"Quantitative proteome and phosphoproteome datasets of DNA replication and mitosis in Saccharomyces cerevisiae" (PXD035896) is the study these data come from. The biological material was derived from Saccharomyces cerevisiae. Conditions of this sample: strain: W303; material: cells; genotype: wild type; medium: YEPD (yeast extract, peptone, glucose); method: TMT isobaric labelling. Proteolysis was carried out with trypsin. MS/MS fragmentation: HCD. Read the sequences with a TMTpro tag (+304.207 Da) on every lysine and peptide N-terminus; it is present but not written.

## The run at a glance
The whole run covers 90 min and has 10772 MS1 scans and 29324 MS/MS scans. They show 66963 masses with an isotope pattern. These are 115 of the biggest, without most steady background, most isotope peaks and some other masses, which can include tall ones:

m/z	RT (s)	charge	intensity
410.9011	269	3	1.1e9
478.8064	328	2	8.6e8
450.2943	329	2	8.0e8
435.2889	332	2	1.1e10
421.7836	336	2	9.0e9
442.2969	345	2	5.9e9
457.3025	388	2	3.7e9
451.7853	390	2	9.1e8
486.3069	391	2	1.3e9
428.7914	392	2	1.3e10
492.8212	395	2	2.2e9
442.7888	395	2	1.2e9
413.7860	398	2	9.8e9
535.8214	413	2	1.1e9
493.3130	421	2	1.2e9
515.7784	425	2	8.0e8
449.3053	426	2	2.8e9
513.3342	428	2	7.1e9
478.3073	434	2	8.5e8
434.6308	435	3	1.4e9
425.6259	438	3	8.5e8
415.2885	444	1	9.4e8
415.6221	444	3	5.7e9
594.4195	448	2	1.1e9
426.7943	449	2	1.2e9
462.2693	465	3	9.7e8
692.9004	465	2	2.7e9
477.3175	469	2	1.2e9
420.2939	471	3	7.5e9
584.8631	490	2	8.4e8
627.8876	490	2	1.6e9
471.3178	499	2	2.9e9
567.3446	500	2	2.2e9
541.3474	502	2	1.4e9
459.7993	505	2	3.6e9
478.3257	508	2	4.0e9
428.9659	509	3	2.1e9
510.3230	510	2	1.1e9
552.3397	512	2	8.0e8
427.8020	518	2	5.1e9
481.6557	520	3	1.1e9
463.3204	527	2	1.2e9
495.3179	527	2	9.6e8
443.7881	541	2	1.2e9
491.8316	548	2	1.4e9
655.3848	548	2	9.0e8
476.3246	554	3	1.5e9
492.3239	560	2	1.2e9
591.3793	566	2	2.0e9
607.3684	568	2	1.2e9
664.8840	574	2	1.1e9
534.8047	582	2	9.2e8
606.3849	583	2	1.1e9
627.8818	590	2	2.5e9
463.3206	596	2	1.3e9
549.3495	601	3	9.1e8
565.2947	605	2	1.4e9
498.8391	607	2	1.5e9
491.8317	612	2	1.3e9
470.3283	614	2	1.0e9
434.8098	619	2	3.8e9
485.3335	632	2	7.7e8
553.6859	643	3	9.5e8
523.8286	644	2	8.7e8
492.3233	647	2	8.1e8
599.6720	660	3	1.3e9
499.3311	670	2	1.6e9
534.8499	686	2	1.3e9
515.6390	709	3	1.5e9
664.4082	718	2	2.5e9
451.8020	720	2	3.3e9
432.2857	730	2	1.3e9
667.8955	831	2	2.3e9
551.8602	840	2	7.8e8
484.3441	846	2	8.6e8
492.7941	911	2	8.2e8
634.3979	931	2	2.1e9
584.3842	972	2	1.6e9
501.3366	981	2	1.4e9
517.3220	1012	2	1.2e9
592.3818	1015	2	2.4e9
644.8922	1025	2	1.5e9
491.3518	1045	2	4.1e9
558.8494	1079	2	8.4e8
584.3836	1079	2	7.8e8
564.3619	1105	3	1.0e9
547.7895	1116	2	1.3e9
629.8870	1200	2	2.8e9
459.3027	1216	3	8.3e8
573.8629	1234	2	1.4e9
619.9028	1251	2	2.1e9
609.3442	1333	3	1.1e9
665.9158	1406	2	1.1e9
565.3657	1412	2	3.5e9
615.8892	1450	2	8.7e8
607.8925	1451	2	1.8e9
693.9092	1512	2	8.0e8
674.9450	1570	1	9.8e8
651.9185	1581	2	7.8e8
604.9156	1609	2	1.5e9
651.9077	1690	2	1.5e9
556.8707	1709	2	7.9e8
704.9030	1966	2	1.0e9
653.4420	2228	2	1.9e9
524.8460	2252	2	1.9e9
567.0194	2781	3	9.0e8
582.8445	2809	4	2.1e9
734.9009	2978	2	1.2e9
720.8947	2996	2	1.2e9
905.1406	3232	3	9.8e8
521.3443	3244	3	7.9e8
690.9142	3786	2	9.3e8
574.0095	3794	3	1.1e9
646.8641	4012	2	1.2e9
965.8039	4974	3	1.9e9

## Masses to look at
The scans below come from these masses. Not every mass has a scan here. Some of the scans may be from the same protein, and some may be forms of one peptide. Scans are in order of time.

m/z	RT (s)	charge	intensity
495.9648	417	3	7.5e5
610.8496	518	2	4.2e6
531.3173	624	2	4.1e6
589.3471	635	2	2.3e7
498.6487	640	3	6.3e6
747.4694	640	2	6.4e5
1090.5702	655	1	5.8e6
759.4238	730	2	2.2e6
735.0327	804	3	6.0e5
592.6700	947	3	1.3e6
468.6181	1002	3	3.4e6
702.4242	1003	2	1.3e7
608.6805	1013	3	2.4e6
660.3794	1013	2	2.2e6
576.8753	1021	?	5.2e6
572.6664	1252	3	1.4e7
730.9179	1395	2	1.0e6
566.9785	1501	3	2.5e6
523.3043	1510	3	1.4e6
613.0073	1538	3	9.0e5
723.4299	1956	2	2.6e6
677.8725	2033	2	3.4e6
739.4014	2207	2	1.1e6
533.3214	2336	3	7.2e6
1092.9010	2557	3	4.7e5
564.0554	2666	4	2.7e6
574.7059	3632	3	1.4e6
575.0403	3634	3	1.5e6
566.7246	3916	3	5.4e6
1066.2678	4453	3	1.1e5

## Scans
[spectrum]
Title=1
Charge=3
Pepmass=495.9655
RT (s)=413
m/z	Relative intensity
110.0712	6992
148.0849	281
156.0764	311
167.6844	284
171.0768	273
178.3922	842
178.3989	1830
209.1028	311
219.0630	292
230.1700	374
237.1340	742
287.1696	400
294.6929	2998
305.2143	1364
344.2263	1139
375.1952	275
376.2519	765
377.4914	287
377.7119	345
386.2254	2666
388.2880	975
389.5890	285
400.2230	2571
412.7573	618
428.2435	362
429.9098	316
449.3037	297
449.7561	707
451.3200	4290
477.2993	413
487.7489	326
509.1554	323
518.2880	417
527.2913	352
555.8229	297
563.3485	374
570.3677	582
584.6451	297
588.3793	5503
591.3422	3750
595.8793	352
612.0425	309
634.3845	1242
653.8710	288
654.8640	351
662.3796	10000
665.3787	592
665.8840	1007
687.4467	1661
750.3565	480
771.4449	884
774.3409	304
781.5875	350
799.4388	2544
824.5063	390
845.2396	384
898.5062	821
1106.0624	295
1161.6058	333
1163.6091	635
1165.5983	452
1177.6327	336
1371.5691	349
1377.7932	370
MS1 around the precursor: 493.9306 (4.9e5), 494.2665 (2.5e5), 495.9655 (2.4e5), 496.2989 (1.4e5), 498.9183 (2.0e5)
Peak annotations: 662.3796 is b(4), 110.0712 is H immonium, 588.3793 is y(2), 451.3200 is y(1), 591.3422 is b(3), 294.6929 is y(2)^2, 400.2230 is b(5)^2, 799.4388 is b(5), 687.4467 is y(3), 305.2143 is intact tag, 634.3845 is a(4), 344.2263 is y(3)^2, 771.4449 is a(5), 898.5062 is b(6), 376.2519 is b(1), 237.1340 is internal-HV, 449.7561 is b(6)^2, 412.7573 is y(4)^2, 570.3677 is y(2)-H2O, 518.2880 is b(7)^2, 477.2993 is b(2), 824.5063 is y(4), 563.3485 is a(3), 209.1028 is internal-AH, 555.8229 is y(7)^2, 449.3037 is a(2)
Best hit: ATNAHVHK
Match confidence: 0.99
From: Transcription initiation factor IIF subunit alpha (TFG1, P41895)

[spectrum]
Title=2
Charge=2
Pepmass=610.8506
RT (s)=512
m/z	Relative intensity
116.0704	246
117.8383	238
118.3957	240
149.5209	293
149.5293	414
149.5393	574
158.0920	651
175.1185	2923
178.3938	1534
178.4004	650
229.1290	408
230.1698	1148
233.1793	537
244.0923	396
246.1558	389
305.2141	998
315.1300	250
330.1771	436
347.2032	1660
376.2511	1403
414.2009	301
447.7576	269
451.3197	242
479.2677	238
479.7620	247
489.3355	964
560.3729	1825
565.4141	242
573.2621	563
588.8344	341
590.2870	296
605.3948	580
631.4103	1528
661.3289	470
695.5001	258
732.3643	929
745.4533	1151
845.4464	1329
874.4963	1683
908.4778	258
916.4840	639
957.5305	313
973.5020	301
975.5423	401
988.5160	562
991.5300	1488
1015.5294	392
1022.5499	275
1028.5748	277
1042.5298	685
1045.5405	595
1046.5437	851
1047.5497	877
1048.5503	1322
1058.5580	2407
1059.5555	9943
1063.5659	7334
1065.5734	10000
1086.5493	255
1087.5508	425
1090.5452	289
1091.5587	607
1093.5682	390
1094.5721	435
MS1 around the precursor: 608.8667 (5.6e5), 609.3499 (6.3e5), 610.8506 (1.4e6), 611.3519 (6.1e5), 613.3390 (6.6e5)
Peak annotations: 175.1185 is y(1), 560.3729 is b(3), 874.4963 is b(6), 347.2032 is y(3), 631.4103 is b(4), 376.2511 is b(1), 845.4464 is y(8), 745.4533 is b(5), 305.2141 is intact tag, 489.3355 is b(2), 732.3643 is y(7), 158.0920 is y(1)-NH3, 573.2621 is y(5)-NH3, 661.3289 is y(6), 330.1771 is y(3)-NH3, 229.1290 is y(2)-NH3, 975.5423 is b(7), 246.1558 is y(2), 957.5305 is b(7)-H2O, 590.2870 is y(5), 1028.5748 is b(8)-H2O, 315.1300 is internal-ANE
Best hit: ALAANETAR
Match confidence: 0.99
From: Ribosome biogenesis protein SLX9 (SLX9, P53251)

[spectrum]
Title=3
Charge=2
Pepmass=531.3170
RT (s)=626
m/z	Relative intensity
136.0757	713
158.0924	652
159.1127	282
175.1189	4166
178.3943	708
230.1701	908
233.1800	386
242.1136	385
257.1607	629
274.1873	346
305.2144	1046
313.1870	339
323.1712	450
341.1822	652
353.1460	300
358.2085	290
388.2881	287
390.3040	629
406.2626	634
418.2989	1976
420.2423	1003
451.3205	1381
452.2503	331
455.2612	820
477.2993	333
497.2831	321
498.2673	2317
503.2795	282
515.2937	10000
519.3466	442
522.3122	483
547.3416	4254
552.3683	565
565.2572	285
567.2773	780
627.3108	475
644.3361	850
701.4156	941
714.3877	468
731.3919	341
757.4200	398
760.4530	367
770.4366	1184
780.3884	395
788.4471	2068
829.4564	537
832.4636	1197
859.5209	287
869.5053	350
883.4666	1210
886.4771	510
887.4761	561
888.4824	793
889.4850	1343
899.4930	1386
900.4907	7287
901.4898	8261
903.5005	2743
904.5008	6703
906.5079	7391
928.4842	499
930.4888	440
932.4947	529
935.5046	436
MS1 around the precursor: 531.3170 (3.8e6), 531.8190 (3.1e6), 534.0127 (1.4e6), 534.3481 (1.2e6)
Peak annotations: 515.2937 is y(5), 547.3416 is b(2), 175.1189 is y(1), 498.2673 is y(5)-NH3, 788.4471 is b(5), 418.2989 is b(1), 770.4366 is b(5)-H2O, 305.2144 is intact tag, 701.4156 is b(4), 644.3361 is y(6), 158.0924 is y(1)-NH3, 341.1822 is internal-PGSV, 390.3040 is a(1), 257.1607 is y(2)-NH3, 522.3122 is parent-H2O^2, 627.3108 is y(6)-NH3, 519.3466 is a(2), 242.1136 is internal-PGS, 760.4530 is a(5), 869.5053 is b(6)-H2O, 274.1873 is y(2), 497.2831 is y(5)-H2O
Best hit: IEPGSVR
Match confidence: 0.98
From: Ribosome biogenesis protein SLX9 (SLX9, P53251)

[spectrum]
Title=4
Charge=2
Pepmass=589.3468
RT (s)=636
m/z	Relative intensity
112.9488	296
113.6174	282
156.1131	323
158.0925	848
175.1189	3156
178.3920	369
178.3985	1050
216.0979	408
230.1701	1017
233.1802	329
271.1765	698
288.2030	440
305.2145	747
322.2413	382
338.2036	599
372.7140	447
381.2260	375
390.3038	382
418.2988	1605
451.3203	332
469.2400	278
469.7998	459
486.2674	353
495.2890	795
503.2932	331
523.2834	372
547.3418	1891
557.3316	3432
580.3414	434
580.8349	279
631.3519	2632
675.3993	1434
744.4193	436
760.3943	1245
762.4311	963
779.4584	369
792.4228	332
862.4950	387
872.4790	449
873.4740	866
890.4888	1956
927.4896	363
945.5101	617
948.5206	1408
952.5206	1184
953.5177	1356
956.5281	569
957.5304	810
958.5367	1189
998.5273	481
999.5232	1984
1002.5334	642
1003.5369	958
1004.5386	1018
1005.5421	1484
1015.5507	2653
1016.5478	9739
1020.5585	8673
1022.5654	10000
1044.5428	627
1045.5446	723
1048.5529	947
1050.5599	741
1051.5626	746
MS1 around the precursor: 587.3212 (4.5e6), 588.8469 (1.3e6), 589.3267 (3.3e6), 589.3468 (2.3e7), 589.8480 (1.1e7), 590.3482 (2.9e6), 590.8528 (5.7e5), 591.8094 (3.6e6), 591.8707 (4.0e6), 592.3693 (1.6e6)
Peak annotations: 175.1189 is y(1), 631.3519 is y(5), 890.4888 is b(5), 547.3418 is b(2), 418.2988 is b(1), 675.3993 is b(3), 760.3943 is y(6), 762.4311 is b(4), 158.0925 is y(1)-NH3, 305.2145 is intact tag, 271.1765 is y(2)-NH3, 872.4790 is b(5)-H2O, 288.2030 is y(2), 744.4193 is b(4)-H2O, 580.3414 is parent-H2O^2, 862.4950 is a(5), 390.3038 is a(1), 486.2674 is y(4)-NH3, 503.2932 is y(4), 580.8349 is parent-NH3^2
Best hit: LEQSQLR
Match confidence: 0.99
From: U3 small nucleolar RNA-associated protein 16 (BUD21, Q08492) (or a close relative)

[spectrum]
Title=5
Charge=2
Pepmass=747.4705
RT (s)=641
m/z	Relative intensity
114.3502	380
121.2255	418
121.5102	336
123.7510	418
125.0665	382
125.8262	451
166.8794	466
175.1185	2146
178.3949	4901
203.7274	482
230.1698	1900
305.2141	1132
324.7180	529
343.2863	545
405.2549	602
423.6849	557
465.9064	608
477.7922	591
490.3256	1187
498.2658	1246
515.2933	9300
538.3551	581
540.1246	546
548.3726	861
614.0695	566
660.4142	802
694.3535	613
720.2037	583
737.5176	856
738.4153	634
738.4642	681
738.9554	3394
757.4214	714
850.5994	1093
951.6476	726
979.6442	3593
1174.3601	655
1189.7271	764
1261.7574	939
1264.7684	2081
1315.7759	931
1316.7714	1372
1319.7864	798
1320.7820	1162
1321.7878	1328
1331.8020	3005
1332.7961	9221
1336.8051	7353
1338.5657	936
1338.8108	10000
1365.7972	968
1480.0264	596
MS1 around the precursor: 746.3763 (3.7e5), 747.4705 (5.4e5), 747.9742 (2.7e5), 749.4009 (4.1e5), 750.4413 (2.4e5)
Relative to scan 3, this peptide measures about 432.31 Da heavier. Shared peaks include scan 3's y(1) and y(5). Shifted by that mass: scan 3's b(1) to 850.5994 (b(2) here), b(2) to 979.6442 (b(3) here).
Peak annotations: 515.2933 is y(5), 979.6442 is b(3), 738.9554 is parent-NH3^2, 175.1185 is y(1), 498.2658 is y(5)-NH3, 305.2141 is intact tag, 850.5994 is b(2), 737.5176 is b(1), 660.4142 is b(7)^2, 951.6476 is a(3), 757.4214 is y(7), 738.4642 is parent-H2O^2
Best hit: KIEPGSVR
Match confidence: 0.85
From: Ribosome biogenesis protein SLX9 (SLX9, P53251)

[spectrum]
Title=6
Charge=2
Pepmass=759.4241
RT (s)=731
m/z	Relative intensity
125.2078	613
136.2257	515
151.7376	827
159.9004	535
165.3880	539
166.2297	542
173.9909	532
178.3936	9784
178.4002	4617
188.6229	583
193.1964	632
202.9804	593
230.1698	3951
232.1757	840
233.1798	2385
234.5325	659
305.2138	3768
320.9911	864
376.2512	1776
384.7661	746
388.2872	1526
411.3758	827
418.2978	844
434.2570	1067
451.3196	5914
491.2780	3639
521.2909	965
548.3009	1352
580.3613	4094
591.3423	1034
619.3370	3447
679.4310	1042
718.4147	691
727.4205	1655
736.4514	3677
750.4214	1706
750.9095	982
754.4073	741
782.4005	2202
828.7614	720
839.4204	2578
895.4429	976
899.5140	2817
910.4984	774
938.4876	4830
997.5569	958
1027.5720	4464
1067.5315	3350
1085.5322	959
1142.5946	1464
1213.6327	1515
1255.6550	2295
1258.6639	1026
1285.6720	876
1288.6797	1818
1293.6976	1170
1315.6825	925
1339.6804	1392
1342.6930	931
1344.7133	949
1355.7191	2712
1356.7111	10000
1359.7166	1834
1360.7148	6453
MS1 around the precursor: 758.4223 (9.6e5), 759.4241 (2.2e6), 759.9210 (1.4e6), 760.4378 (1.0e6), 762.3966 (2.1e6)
Peak annotations: 451.3196 is y(1), 938.4876 is b(7), 1027.5720 is y(7), 580.3613 is y(2), 305.2138 is intact tag, 736.4514 is y(4), 491.2780 is b(2), 619.3370 is b(4), 1067.5315 is b(8), 899.5140 is y(5), 839.4204 is b(6), 782.4005 is b(5), 376.2512 is b(1), 750.4214 is parent-H2O^2, 1142.5946 is y(8), 548.3009 is b(3), 679.4310 is y(3), 591.3423 is a(4), 750.9095 is parent-NH3^2, 910.4984 is a(7), 754.4073 is a(5)
Best hit: ADGAYGVEK
Match confidence: 0.99
From: Probable family 17 glucosidase SCW4 (SCW4, P53334)

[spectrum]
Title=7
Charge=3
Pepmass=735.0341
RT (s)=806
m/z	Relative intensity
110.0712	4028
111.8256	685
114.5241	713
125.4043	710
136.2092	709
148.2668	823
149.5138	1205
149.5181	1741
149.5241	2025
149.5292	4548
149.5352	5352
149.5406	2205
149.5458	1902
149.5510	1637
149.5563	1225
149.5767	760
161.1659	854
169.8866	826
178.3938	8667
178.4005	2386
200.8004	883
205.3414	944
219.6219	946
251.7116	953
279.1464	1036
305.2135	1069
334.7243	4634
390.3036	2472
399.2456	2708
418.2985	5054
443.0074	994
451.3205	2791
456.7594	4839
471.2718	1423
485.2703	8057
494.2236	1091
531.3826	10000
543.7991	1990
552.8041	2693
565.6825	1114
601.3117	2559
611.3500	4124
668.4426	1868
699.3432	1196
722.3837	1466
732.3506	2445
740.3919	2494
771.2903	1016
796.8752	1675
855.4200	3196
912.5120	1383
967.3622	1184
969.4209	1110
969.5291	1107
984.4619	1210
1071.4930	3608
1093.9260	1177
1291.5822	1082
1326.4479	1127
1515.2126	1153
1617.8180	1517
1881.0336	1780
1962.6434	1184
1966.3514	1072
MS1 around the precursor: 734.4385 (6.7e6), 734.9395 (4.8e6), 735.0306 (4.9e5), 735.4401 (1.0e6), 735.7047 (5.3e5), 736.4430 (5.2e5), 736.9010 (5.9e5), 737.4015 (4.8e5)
Peak annotations: none made
Best hit: unknown

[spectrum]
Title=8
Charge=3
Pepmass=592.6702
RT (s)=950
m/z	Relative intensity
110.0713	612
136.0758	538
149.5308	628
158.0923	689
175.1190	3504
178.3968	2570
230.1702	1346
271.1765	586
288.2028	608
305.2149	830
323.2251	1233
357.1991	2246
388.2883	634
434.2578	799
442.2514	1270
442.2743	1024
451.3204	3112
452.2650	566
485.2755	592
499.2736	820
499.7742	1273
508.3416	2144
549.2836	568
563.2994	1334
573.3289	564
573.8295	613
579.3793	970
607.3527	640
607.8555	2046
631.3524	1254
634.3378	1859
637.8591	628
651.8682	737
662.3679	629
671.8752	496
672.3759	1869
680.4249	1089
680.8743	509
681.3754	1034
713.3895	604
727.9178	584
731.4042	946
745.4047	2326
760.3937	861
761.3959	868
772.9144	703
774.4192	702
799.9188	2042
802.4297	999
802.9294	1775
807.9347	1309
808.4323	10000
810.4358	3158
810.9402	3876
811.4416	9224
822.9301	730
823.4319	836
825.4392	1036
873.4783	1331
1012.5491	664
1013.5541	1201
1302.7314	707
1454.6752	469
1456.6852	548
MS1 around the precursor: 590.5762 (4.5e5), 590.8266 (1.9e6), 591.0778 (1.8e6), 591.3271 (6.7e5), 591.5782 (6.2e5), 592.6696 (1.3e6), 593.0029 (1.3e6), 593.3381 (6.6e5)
Relative to scan 4, the neutral mass is about 598.31 Da heavier. The peaks in common include scan 4's y(1), y(2), y(5) and y(6).
Peak annotations: 175.1190 is y(1), 634.3378 is b(3), 563.2994 is b(2), 873.4783 is y(7), 631.3524 is y(5), 760.3937 is y(6), 305.2149 is intact tag, 434.2578 is b(1), 158.0923 is y(1)-NH3, 1012.5491 is y(8)-NH3, 607.3527 is y(10)^2, 573.8295 is b(7)^2+i, 288.2028 is y(2), 271.1765 is y(2)-NH3, 452.2650 is b(5)^2, 573.3289 is b(7)^2, 680.8743 is b(9)^2, 671.8752 is y(11)^2
Best hit: EEAIRLEQSQLR
Match confidence: 0.99
From: U3 small nucleolar RNA-associated protein 16 (BUD21, Q08492)

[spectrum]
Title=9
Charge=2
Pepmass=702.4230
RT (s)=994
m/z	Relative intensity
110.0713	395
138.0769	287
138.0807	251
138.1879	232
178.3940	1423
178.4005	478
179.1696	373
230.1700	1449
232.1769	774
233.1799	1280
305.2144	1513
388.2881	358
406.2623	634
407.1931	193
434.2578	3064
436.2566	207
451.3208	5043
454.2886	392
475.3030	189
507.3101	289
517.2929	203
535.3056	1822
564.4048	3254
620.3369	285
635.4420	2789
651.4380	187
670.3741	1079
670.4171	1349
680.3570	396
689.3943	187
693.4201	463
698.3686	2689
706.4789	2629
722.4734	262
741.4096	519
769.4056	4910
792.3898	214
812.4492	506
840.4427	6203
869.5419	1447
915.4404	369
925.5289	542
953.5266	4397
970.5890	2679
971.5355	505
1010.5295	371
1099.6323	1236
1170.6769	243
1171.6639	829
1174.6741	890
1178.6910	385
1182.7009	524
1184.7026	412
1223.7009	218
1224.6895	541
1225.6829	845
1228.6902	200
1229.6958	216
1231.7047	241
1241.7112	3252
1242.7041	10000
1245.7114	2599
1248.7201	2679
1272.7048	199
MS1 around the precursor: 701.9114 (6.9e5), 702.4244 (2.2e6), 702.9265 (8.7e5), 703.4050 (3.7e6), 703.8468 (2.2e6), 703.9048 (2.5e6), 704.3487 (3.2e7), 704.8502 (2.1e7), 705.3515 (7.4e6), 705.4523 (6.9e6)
Peak annotations: 840.4427 is b(5), 451.3208 is y(1), 769.4056 is b(4), 953.5266 is b(6), 564.4048 is y(2), 434.2578 is b(1), 635.4420 is y(3), 698.3686 is b(3), 970.5890 is y(6), 706.4789 is y(4), 535.3056 is b(2), 305.2144 is intact tag, 869.5419 is y(5), 670.3741 is a(3), 406.2623 is a(1), 925.5289 is a(6), 741.4096 is a(4), 812.4492 is a(5), 693.4201 is parent-H2O^2, 680.3570 is b(3)-H2O, 507.3101 is a(2), 517.2929 is b(2)-H2O, 407.1931 is internal-TYAA
Best hit: ETYAALK
Match confidence: 0.99
From: Inactive metallocarboxypeptidase ECM14 (ECM14, P38836)

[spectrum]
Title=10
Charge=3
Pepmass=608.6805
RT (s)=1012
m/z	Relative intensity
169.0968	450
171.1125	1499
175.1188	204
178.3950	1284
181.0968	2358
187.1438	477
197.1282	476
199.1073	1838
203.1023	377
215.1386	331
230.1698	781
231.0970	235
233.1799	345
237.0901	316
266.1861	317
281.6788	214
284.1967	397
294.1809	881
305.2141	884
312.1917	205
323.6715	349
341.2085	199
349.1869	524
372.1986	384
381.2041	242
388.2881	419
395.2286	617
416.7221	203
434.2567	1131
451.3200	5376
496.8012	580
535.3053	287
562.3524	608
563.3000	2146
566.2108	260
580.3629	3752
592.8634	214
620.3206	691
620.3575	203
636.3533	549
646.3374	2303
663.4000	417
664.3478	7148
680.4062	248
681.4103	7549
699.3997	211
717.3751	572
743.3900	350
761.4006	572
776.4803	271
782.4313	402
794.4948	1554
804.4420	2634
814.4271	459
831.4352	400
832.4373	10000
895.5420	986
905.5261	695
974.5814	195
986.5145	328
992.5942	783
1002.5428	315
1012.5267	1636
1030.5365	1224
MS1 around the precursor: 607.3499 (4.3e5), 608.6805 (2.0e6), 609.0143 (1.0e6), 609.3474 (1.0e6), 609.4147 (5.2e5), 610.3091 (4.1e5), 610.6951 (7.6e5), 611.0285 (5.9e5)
Peak annotations: 832.4373 is b(5), 681.4103 is y(3), 664.3478 is b(3), 451.3200 is y(1), 580.3629 is y(2), 804.4420 is a(5), 181.0968 is internal-TP-H2O, 646.3374 is b(3)-H2O, 563.3000 is b(2), 199.1073 is internal-TP, 1012.5267 is b(7)-H2O, 794.4948 is y(4), 171.1125 is internal-TP-CO, 1030.5365 is b(7), 434.2567 is b(1), 895.5420 is y(5), 305.2141 is intact tag, 294.1809 is internal-PTI-H2O, 992.5942 is y(6), 562.3524 is y(2)-H2O, 496.8012 is y(6)^2, 761.4006 is b(4), 636.3533 is a(3), 187.1438 is internal-TI-CO, 197.1282 is internal-TI-H2O, 814.4271 is b(5)-H2O, 169.0968 is internal-PA, 663.4000 is y(3)-H2O, 203.1023 is internal-ET-CO, 743.3900 is b(4)-H2O, 215.1386 is internal-TI, 1002.5428 is a(7), 535.3053 is a(2), 776.4803 is y(4)-H2O, 231.0970 is internal-ET, 281.6788 is y(2)-H2O^2, 312.1917 is internal-PTI, 341.2085 is y(3)^2, 974.5814 is y(6)-H2O
Best hit: EETPAPTITEK
Match confidence: 0.99
From: Transcription initiation factor IIF subunit alpha (TFG1, P41895)

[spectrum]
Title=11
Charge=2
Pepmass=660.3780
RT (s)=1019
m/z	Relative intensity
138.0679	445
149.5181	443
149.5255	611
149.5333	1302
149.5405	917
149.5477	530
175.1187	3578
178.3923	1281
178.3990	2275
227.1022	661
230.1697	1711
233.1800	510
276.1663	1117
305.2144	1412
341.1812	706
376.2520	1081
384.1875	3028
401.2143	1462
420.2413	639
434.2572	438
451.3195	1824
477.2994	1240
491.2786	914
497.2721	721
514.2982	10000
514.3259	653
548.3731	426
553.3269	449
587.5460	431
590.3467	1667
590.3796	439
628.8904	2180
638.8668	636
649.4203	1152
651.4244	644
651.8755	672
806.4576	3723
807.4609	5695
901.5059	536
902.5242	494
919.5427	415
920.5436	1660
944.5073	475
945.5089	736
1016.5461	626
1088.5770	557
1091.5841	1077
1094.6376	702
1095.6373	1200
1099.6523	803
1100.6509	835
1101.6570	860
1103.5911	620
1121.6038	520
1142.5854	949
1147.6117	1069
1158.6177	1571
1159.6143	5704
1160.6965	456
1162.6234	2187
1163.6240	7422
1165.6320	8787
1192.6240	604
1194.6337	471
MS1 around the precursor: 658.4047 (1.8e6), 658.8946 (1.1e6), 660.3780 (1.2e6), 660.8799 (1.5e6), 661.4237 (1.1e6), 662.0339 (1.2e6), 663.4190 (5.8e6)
Peak annotations: 514.2982 is y(4), 806.4576 is b(5), 175.1187 is y(1), 384.1875 is y(3)-NH3, 401.2143 is y(3), 305.2144 is intact tag, 477.2994 is b(2), 376.2520 is b(1), 497.2721 is y(4)-NH3, 944.5073 is y(8), 590.3796 is b(3), 919.5427 is b(6)
Best hit: ATLTDLPER
Match confidence: 0.99
From: Cytochrome c oxidase subunit 5B, mitochondrial (COX5B, P00425)

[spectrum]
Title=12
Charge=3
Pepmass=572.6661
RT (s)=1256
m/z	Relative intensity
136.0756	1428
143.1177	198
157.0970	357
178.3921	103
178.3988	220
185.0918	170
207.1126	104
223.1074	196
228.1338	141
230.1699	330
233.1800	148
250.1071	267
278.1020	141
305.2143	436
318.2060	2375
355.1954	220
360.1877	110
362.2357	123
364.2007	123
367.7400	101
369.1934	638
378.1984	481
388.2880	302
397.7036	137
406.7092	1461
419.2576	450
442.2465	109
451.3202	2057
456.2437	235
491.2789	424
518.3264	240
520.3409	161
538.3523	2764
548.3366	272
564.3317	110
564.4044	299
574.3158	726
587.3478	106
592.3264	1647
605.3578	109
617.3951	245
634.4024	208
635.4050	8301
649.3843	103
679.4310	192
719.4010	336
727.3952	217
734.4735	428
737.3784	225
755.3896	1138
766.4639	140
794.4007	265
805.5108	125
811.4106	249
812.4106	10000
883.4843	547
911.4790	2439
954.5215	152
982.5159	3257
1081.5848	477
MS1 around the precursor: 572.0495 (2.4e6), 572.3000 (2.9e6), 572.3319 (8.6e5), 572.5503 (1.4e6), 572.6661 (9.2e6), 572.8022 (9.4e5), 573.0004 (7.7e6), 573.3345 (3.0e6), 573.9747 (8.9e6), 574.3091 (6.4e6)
Peak annotations: 812.4106 is b(5), 635.4050 is y(3), 982.5159 is b(7), 538.3523 is y(2), 911.4790 is b(6), 318.2060 is y(3)^2, 451.3202 is y(1), 592.3264 is b(3), 136.0756 is Y immonium, 755.3896 is b(4), 574.3158 is b(3)-H2O, 883.4843 is a(6), 1081.5848 is b(8), 305.2143 is intact tag, 734.4735 is y(4), 491.2789 is b(2), 157.0970 is internal-GV, 794.4007 is b(5)-H2O, 617.3951 is y(3)-H2O, 737.3784 is b(4)-H2O, 355.1954 is internal-AVPS, 727.3952 is a(4), 185.0918 is internal-PS, 520.3409 is y(2)-H2O, 954.5215 is a(7), 228.1338 is internal-GVA, 805.5108 is y(5), 362.2357 is b(1), 564.3317 is a(3), 367.7400 is y(4)^2
Best hit: GETYGVAVPSK
Match confidence: 0.99
From: Probable family 17 glucosidase SCW4 (SCW4, P53334)

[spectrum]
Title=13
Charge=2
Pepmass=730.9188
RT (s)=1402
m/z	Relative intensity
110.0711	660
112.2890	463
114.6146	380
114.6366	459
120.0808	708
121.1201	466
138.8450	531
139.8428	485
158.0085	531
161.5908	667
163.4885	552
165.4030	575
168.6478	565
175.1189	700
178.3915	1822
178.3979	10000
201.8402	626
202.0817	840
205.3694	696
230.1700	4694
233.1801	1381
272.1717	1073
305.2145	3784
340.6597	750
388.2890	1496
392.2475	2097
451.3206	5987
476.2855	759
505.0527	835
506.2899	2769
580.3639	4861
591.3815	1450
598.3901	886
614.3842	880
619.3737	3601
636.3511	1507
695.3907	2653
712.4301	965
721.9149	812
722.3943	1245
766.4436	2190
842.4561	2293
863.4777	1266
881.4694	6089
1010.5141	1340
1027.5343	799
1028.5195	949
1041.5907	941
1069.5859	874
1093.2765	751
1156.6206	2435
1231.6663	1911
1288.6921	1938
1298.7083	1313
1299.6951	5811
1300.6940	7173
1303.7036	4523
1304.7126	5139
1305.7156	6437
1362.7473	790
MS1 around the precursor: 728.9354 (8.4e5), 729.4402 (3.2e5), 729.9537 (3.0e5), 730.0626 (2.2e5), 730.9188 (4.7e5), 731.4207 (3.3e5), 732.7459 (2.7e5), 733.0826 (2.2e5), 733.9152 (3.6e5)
Peak annotations: 881.4694 is b(5), 451.3206 is y(1), 580.3639 is y(2), 305.2145 is intact tag, 619.3737 is b(3), 506.2899 is b(2), 695.3907 is y(3), 842.4561 is y(4), 766.4436 is b(4), 392.2475 is b(1), 591.3815 is a(3), 1010.5141 is b(6), 1069.5859 is y(6), 721.9149 is parent-H2O^2, 120.0808 is F immonium
Best hit: SNLFDEK
Match confidence: 0.99
From: Trafficking protein particle complex subunit 23 (TRS23, Q03784)

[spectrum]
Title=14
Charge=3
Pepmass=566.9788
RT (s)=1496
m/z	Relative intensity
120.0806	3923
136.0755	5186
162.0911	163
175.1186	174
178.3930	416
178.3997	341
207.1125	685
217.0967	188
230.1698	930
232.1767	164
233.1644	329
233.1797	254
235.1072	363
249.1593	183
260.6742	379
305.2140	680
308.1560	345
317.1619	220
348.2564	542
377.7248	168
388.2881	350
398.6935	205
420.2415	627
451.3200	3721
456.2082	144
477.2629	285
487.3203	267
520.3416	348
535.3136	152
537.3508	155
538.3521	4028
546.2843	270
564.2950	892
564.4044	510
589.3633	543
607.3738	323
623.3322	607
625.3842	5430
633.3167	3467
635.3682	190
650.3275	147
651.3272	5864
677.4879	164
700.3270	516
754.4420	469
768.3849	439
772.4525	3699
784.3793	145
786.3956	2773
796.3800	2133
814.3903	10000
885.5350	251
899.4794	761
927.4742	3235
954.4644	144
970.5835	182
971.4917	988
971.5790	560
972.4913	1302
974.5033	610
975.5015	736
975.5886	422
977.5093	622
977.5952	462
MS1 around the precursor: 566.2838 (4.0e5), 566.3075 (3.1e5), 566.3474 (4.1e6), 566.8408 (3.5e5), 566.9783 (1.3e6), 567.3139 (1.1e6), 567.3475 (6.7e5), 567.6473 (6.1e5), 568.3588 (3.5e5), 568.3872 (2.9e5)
Peak annotations: 814.3903 is b(5), 651.3272 is b(4), 625.3842 is y(3), 136.0755 is Y immonium, 538.3521 is y(2), 120.0806 is F immonium, 451.3200 is y(1), 772.4525 is y(4), 633.3167 is b(4)-H2O, 927.4742 is b(6), 786.3956 is a(5), 796.3800 is b(5)-H2O, 564.2950 is b(3), 899.4794 is a(6), 207.1125 is internal-FS-CO, 305.2140 is intact tag, 420.2415 is b(1), 623.3322 is a(4), 754.4420 is y(4)-H2O, 260.6742 is y(2)-H2O^2, 235.1072 is internal-FS, 520.3416 is y(2)-H2O, 607.3738 is y(3)-H2O, 477.2629 is b(2), 546.2843 is b(3)-H2O, 885.5350 is y(5), 217.0967 is internal-FS-H2O, 377.7248 is y(4)-H2O^2
Best hit: DGSSYIFSSK
Match confidence: 0.99
From: Cell wall protein CWP1 (CWP1, P28319)

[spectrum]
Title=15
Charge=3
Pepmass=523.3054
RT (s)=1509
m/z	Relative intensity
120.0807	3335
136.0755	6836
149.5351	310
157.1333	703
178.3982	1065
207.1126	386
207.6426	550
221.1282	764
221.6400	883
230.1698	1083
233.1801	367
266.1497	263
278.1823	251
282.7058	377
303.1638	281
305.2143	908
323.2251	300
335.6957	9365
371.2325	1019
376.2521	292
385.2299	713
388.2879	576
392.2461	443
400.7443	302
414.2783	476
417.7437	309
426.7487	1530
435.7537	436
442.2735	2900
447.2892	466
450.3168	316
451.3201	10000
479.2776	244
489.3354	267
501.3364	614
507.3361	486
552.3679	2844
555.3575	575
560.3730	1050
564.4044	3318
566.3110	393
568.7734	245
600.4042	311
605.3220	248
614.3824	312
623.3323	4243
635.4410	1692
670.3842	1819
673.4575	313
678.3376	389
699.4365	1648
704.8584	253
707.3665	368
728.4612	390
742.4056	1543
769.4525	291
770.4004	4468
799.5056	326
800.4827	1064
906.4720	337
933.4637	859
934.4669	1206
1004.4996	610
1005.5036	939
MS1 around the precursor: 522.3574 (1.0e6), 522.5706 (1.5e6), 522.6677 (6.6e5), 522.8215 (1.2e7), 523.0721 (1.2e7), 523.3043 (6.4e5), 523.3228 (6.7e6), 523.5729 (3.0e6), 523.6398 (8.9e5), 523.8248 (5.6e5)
Peak annotations: 451.3201 is y(1), 136.0755 is Y immonium, 770.4004 is b(5), 623.3323 is b(4), 120.0807 is F immonium, 564.4044 is y(2), 635.4410 is y(3), 742.4056 is a(5), 305.2143 is intact tag, 933.4637 is b(6), 1004.4996 is b(7), 392.2461 is b(1), 566.3110 is b(3), 282.7058 is y(2)^2, 605.3220 is b(4)-H2O, 479.2776 is b(2)
Best hit: SSSGFYAIK
Match confidence: 0.99
From: Cell wall protein CWP1 (CWP1, P28319)

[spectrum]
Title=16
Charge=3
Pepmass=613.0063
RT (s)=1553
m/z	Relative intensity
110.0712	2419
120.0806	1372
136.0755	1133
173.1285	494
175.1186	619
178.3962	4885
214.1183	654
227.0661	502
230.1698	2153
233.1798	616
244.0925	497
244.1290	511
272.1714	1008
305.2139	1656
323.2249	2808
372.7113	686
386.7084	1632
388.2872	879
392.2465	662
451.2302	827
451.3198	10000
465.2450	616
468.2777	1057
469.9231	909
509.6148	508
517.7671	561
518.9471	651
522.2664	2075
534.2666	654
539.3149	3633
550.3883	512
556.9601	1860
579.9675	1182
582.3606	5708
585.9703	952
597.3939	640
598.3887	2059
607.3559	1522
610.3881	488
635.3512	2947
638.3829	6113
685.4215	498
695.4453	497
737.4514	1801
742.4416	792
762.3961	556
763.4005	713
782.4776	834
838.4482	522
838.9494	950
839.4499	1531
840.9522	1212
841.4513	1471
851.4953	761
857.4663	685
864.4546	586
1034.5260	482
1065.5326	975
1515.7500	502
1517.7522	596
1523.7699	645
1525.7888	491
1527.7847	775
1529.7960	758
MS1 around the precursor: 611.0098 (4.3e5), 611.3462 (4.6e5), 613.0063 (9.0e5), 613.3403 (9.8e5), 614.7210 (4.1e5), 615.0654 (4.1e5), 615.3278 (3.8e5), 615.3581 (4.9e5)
Peak annotations: 451.3198 is y(1), 638.3829 is b(3), 539.3149 is b(2), 598.3887 is y(2), 737.4514 is b(4), 305.2139 is intact tag, 839.4499 is y(5)-H2O, 120.0806 is F immonium, 136.0755 is Y immonium, 468.2777 is b(1), 742.4416 is y(4), 851.4953 is b(5), 857.4663 is y(5), 685.4215 is y(3), 610.3881 is a(3)
Best hit: YAVVNEDGSFK
Match confidence: 0.99
From: Cell wall protein CWP1 (CWP1, P28319)

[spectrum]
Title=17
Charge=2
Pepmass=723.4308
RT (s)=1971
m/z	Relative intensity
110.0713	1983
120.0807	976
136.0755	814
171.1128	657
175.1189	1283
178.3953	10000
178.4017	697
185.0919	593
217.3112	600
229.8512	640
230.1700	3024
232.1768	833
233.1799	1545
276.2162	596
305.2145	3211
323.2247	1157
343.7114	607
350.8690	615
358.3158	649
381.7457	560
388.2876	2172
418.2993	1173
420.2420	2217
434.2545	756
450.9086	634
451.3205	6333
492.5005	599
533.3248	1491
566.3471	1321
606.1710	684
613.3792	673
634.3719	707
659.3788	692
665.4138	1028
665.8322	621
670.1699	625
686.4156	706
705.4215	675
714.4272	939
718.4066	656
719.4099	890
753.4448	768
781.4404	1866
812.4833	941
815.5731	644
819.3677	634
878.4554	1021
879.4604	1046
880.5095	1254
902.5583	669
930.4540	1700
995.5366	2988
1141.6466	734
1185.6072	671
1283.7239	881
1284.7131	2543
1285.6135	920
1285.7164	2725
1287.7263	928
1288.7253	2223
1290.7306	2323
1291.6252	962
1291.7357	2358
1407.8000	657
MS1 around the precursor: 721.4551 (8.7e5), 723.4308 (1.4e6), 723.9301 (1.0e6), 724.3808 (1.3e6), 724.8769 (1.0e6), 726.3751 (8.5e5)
Peak annotations: 451.3205 is y(1), 305.2145 is intact tag, 995.5366 is b(6), 420.2420 is b(1), 781.4404 is b(4), 533.3248 is b(2), 566.3471 is y(2), 880.5095 is b(5), 665.4138 is y(3), 120.0807 is F immonium, 812.4833 is y(4), 714.4272 is parent-H2O^2, 753.4448 is a(4), 634.3719 is b(3)
Best hit: DLTFVDK
Match confidence: 0.99
From: Protein TED1 (TED1, P40533)

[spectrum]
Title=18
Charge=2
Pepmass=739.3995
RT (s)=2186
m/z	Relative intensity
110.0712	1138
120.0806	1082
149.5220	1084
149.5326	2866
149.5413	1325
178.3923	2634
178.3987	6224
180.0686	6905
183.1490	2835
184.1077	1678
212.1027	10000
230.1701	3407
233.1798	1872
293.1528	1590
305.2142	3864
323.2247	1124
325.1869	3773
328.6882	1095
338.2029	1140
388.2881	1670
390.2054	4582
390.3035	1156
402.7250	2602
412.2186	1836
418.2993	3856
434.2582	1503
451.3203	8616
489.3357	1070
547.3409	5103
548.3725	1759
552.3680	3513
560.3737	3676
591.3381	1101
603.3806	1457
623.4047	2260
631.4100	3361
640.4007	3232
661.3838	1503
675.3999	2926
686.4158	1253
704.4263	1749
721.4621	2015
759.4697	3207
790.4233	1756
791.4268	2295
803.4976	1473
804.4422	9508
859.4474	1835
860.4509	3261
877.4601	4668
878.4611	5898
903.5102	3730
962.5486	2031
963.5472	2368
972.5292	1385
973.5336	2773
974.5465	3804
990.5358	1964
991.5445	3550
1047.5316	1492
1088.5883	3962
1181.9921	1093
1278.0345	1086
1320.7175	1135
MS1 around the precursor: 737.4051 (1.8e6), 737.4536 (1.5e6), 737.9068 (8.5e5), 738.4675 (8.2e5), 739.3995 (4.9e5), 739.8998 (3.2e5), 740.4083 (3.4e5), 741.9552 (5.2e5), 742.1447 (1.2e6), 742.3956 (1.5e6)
Peak annotations: 878.4611 is b(5)+i, 547.3409 is b(2), 877.4601 is b(5), 305.2142 is intact tag, 418.2993 is b(1), 991.5445 is b(6)+i, 860.4509 is b(5)-H2O+i, 973.5336 is b(6)-H2O+i, 963.5472 is a(6)+i, 791.4268 is b(4)+i, 962.5486 is a(6), 990.5358 is b(6), 859.4474 is b(5)-H2O, 790.4233 is b(4), 661.3838 is b(3), 972.5292 is b(6)-H2O, 390.3035 is a(1)
Best hit: LENESLPNLSG as its M+1 isotope
Match confidence: 0.99
From: Protein TRI1 (TRI1, Q05024)

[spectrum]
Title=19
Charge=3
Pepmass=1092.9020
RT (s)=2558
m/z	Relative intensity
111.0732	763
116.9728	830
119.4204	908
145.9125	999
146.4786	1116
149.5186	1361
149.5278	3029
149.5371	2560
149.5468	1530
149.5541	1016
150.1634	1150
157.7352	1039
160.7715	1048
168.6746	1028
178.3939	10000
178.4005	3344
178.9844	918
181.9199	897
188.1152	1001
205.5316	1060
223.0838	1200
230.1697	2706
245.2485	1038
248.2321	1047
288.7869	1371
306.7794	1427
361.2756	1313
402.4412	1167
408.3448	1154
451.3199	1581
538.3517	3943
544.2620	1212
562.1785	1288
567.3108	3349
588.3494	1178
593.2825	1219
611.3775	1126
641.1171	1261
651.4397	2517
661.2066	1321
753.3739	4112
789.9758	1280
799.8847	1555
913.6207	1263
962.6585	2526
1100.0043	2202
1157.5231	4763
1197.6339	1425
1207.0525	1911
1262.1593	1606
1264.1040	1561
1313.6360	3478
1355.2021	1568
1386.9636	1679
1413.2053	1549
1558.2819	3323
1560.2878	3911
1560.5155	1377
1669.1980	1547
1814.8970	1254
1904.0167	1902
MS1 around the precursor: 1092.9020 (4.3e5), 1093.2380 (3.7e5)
Peak annotations: 1157.5231 is b(19)^2, 753.3739 is b(4), 538.3517 is y(2), 567.3108 is b(2), 962.6585 is y(6), 651.4397 is y(3), 1100.0043 is b(18)^2, 1207.0525 is b(20)^2, 1262.1593 is y(21)^2, 451.3199 is y(1), 1355.2021 is y(23)^2, 1413.2053 is b(24)^2, 1197.6339 is y(20)^2, 588.3494 is y(8)-NH3^2
Best hit: FDADESQASASAVTDRQDDVLVISK as its M+1 isotope
Match confidence: 0.90
From: U3 small nucleolar RNA-associated protein 16 (BUD21, Q08492)

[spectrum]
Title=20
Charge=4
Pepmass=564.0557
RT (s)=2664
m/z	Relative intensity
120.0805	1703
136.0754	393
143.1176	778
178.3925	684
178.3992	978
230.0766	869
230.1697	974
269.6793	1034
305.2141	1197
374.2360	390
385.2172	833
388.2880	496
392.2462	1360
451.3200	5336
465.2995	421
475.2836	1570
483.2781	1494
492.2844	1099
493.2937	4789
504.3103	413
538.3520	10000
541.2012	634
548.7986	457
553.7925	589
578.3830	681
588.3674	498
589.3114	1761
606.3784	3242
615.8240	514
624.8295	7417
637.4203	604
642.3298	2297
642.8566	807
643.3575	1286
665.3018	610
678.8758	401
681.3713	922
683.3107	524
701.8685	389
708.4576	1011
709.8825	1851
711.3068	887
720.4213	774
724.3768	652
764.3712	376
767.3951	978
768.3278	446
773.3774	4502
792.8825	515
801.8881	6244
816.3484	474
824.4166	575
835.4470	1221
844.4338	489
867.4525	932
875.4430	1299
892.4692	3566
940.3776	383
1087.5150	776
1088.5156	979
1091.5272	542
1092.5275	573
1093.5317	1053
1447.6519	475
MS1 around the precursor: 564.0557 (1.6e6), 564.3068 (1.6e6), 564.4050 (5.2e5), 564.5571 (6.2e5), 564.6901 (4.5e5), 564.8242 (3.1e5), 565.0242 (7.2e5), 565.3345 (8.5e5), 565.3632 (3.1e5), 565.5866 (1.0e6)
Peak annotations: 538.3520 is y(2), 624.8295 is y(9)^2, 451.3200 is y(1), 493.2937 is b(2), 892.4692 is b(6), 606.3784 is b(3), 709.8825 is y(11)^2, 589.3114 is y(8)^2, 120.0805 is F immonium, 475.2836 is b(2)-H2O, 392.2462 is b(1), 875.4430 is b(6)-NH3, 835.4470 is b(5), 305.2141 is intact tag, 269.6793 is y(2)^2, 708.4576 is y(4), 767.3951 is y(12)^2, 681.3713 is y(10)^2, 230.0766 is internal-ND, 720.4213 is b(4), 578.3830 is a(3), 553.7925 is y(7)^2, 824.4166 is y(13)^2, 615.8240 is y(9)-H2O^2, 588.3674 is b(3)-H2O, 465.2995 is a(2)
Best hit: STLNDGIAANFDGISK and a sodium ion in place of a proton (+21.982 Da), position not fixed by the fragments
Match confidence: 0.90
From: Ribosome biogenesis protein SLX9 (SLX9, P53251)

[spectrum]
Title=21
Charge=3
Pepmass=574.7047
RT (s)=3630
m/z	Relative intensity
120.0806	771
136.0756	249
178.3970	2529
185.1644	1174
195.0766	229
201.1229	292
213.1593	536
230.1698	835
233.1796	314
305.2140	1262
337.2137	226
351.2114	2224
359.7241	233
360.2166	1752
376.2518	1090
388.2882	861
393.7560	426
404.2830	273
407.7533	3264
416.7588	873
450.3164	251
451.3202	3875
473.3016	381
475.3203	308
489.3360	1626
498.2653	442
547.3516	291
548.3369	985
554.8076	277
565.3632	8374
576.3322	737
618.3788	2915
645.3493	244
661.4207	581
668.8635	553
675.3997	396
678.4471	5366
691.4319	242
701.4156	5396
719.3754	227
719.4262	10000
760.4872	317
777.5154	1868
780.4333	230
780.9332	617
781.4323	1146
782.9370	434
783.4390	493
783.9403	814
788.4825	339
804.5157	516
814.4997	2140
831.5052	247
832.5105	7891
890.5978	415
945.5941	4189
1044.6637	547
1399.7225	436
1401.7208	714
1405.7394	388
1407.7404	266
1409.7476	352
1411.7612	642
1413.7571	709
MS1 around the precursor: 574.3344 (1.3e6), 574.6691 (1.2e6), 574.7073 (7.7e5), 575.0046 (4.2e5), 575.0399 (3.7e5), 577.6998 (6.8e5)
Peak annotations: 719.4262 is b(4), 565.3632 is y(2), 832.5105 is b(5), 701.4156 is b(4)-H2O, 678.4471 is y(3), 945.5941 is b(6), 451.3202 is y(1), 618.3788 is b(3), 814.4997 is b(5)-H2O, 777.5154 is y(4), 489.3360 is b(2), 305.2140 is intact tag, 185.1644 is internal-LV-CO, 376.2518 is b(1), 548.3369 is y(2)-NH3, 661.4207 is y(3)-NH3, 1044.6637 is b(7), 213.1593 is internal-LV, 804.5157 is a(5), 890.5978 is y(5), 760.4872 is y(4)-NH3, 547.3516 is y(2)-H2O, 691.4319 is a(4)
Best hit: AIETILVINK
Match confidence: 0.99
From: Trafficking protein particle complex subunit 23 (TRS23, Q03784)

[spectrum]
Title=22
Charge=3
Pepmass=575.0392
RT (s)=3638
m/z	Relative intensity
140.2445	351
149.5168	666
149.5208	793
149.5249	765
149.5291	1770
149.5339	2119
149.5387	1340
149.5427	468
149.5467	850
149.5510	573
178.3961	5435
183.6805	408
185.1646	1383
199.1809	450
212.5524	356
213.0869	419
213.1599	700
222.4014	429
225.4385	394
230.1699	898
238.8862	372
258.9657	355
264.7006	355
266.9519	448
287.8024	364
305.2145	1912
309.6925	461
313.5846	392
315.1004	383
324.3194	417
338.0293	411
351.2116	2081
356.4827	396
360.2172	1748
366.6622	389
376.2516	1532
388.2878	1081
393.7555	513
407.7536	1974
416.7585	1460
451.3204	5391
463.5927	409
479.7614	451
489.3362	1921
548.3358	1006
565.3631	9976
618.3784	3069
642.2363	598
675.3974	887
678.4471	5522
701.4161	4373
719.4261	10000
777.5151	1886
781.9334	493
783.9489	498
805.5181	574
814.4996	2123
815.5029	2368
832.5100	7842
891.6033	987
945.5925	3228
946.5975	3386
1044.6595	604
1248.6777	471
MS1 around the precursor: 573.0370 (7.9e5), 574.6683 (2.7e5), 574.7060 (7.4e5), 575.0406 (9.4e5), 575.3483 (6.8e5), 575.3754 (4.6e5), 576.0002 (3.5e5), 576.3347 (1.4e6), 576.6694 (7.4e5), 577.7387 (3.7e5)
Peak annotations: 719.4261 is b(4), 565.3631 is y(2), 832.5100 is b(5), 678.4471 is y(3), 451.3204 is y(1), 701.4161 is b(4)-H2O, 946.5975 is b(6)+i, 945.5925 is b(6), 618.3784 is b(3), 815.5029 is b(5)-H2O+i, 814.4996 is b(5)-H2O, 489.3362 is b(2), 305.2145 is intact tag, 777.5151 is y(4), 376.2516 is b(1), 185.1646 is internal-LV-CO, 548.3358 is y(2)-NH3, 213.1599 is internal-LV, 1044.6595 is b(7)
Best hit: AIETILVINK as its M+1 isotope
Match confidence: 0.99
From: Trafficking protein particle complex subunit 23 (TRS23, Q03784)

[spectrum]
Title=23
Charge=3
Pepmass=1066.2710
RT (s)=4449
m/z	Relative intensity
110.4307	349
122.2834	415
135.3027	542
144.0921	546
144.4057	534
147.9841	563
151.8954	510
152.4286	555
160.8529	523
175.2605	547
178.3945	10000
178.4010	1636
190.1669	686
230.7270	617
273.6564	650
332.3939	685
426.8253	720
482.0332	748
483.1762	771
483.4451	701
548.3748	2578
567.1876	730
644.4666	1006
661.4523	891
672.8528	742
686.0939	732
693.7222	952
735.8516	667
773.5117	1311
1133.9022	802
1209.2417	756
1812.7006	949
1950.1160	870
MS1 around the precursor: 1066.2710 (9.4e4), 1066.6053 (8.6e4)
Peak annotations: none made
Best hit: no reliable match

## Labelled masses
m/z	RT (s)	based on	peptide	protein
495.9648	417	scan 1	ATNAHVHK	TFG1
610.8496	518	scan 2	ALAANETAR	SLX9
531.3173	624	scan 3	IEPGSVR	SLX9
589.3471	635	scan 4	LEQSQLR	BUD21 (or a close relative)
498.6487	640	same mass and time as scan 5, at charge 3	KIEPGSVR	SLX9
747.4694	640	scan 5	KIEPGSVR	SLX9
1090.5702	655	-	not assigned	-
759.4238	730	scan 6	ADGAYGVEK	SCW4
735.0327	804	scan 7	not assigned	-
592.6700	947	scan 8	EEAIRLEQSQLR	BUD21
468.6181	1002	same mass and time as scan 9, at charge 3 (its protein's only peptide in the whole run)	ETYAALK	ECM14 (rests on one peptide)
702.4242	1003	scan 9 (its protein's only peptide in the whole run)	ETYAALK	ECM14 (rests on one peptide)
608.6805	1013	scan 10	EETPAPTITEK	TFG1
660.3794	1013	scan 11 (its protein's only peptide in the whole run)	ATLTDLPER	COX5B (rests on one peptide)
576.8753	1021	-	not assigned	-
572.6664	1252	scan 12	GETYGVAVPSK	SCW4
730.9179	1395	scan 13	SNLFDEK	TRS23
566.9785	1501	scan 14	DGSSYIFSSK	CWP1
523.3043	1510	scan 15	SSSGFYAIK	CWP1
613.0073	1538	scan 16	YAVVNEDGSFK	CWP1
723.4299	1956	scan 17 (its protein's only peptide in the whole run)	DLTFVDK	TED1 (rests on one peptide)
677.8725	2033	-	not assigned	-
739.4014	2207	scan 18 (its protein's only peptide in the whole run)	LENESLPNLSG as its M+1 isotope	TRI1 (rests on one peptide)
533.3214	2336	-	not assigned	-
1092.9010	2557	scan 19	FDADESQASASAVTDRQDDVLVISK as its M+1 isotope	BUD21
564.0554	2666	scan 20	STLNDGIAANFDGISK with a sodium ion in place of a proton (+21.982 Da); the site is not settled	SLX9
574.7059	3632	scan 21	AIETILVINK	TRS23
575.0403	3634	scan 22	AIETILVINK as its M+1 isotope	TRS23
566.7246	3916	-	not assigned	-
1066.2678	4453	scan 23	not assigned	-

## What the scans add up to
- Scans 1 and 10: 2 peptides of Transcription initiation factor IIF subunit alpha (TFG1, P41895). These scans cover residues 597-604 and 671-681 of its 735 residues.
- Scans 2, 3, 5 and 20: 4 peptides of Ribosome biogenesis protein SLX9 (SLX9, P53251). These scans cover residues 71-86, 152-159 and 175-183 of its 210 residues.
- Scans 4, 8 and 19: 3 peptides of U3 small nucleolar RNA-associated protein 16 (BUD21, Q08492). These scans cover residues 8-32 and 71-82 of its 214 residues. 1 of the peptides could also come from a close relative.
- Scans 6 and 12: 2 peptides of Probable family 17 glucosidase SCW4 (SCW4, P53334). These scans cover residues 330-340 and 370-378 of its 386 residues.
- Scans 13, 21 and 22: 2 peptides of Trafficking protein particle complex subunit 23 (TRS23, Q03784). These scans cover residues 2-11 and 204-210 of its 219 residues.
- Scans 14, 15 and 16: 3 peptides of Cell wall protein CWP1 (CWP1, P28319). These scans cover residues 74-84 and 106-124 of its 239 residues.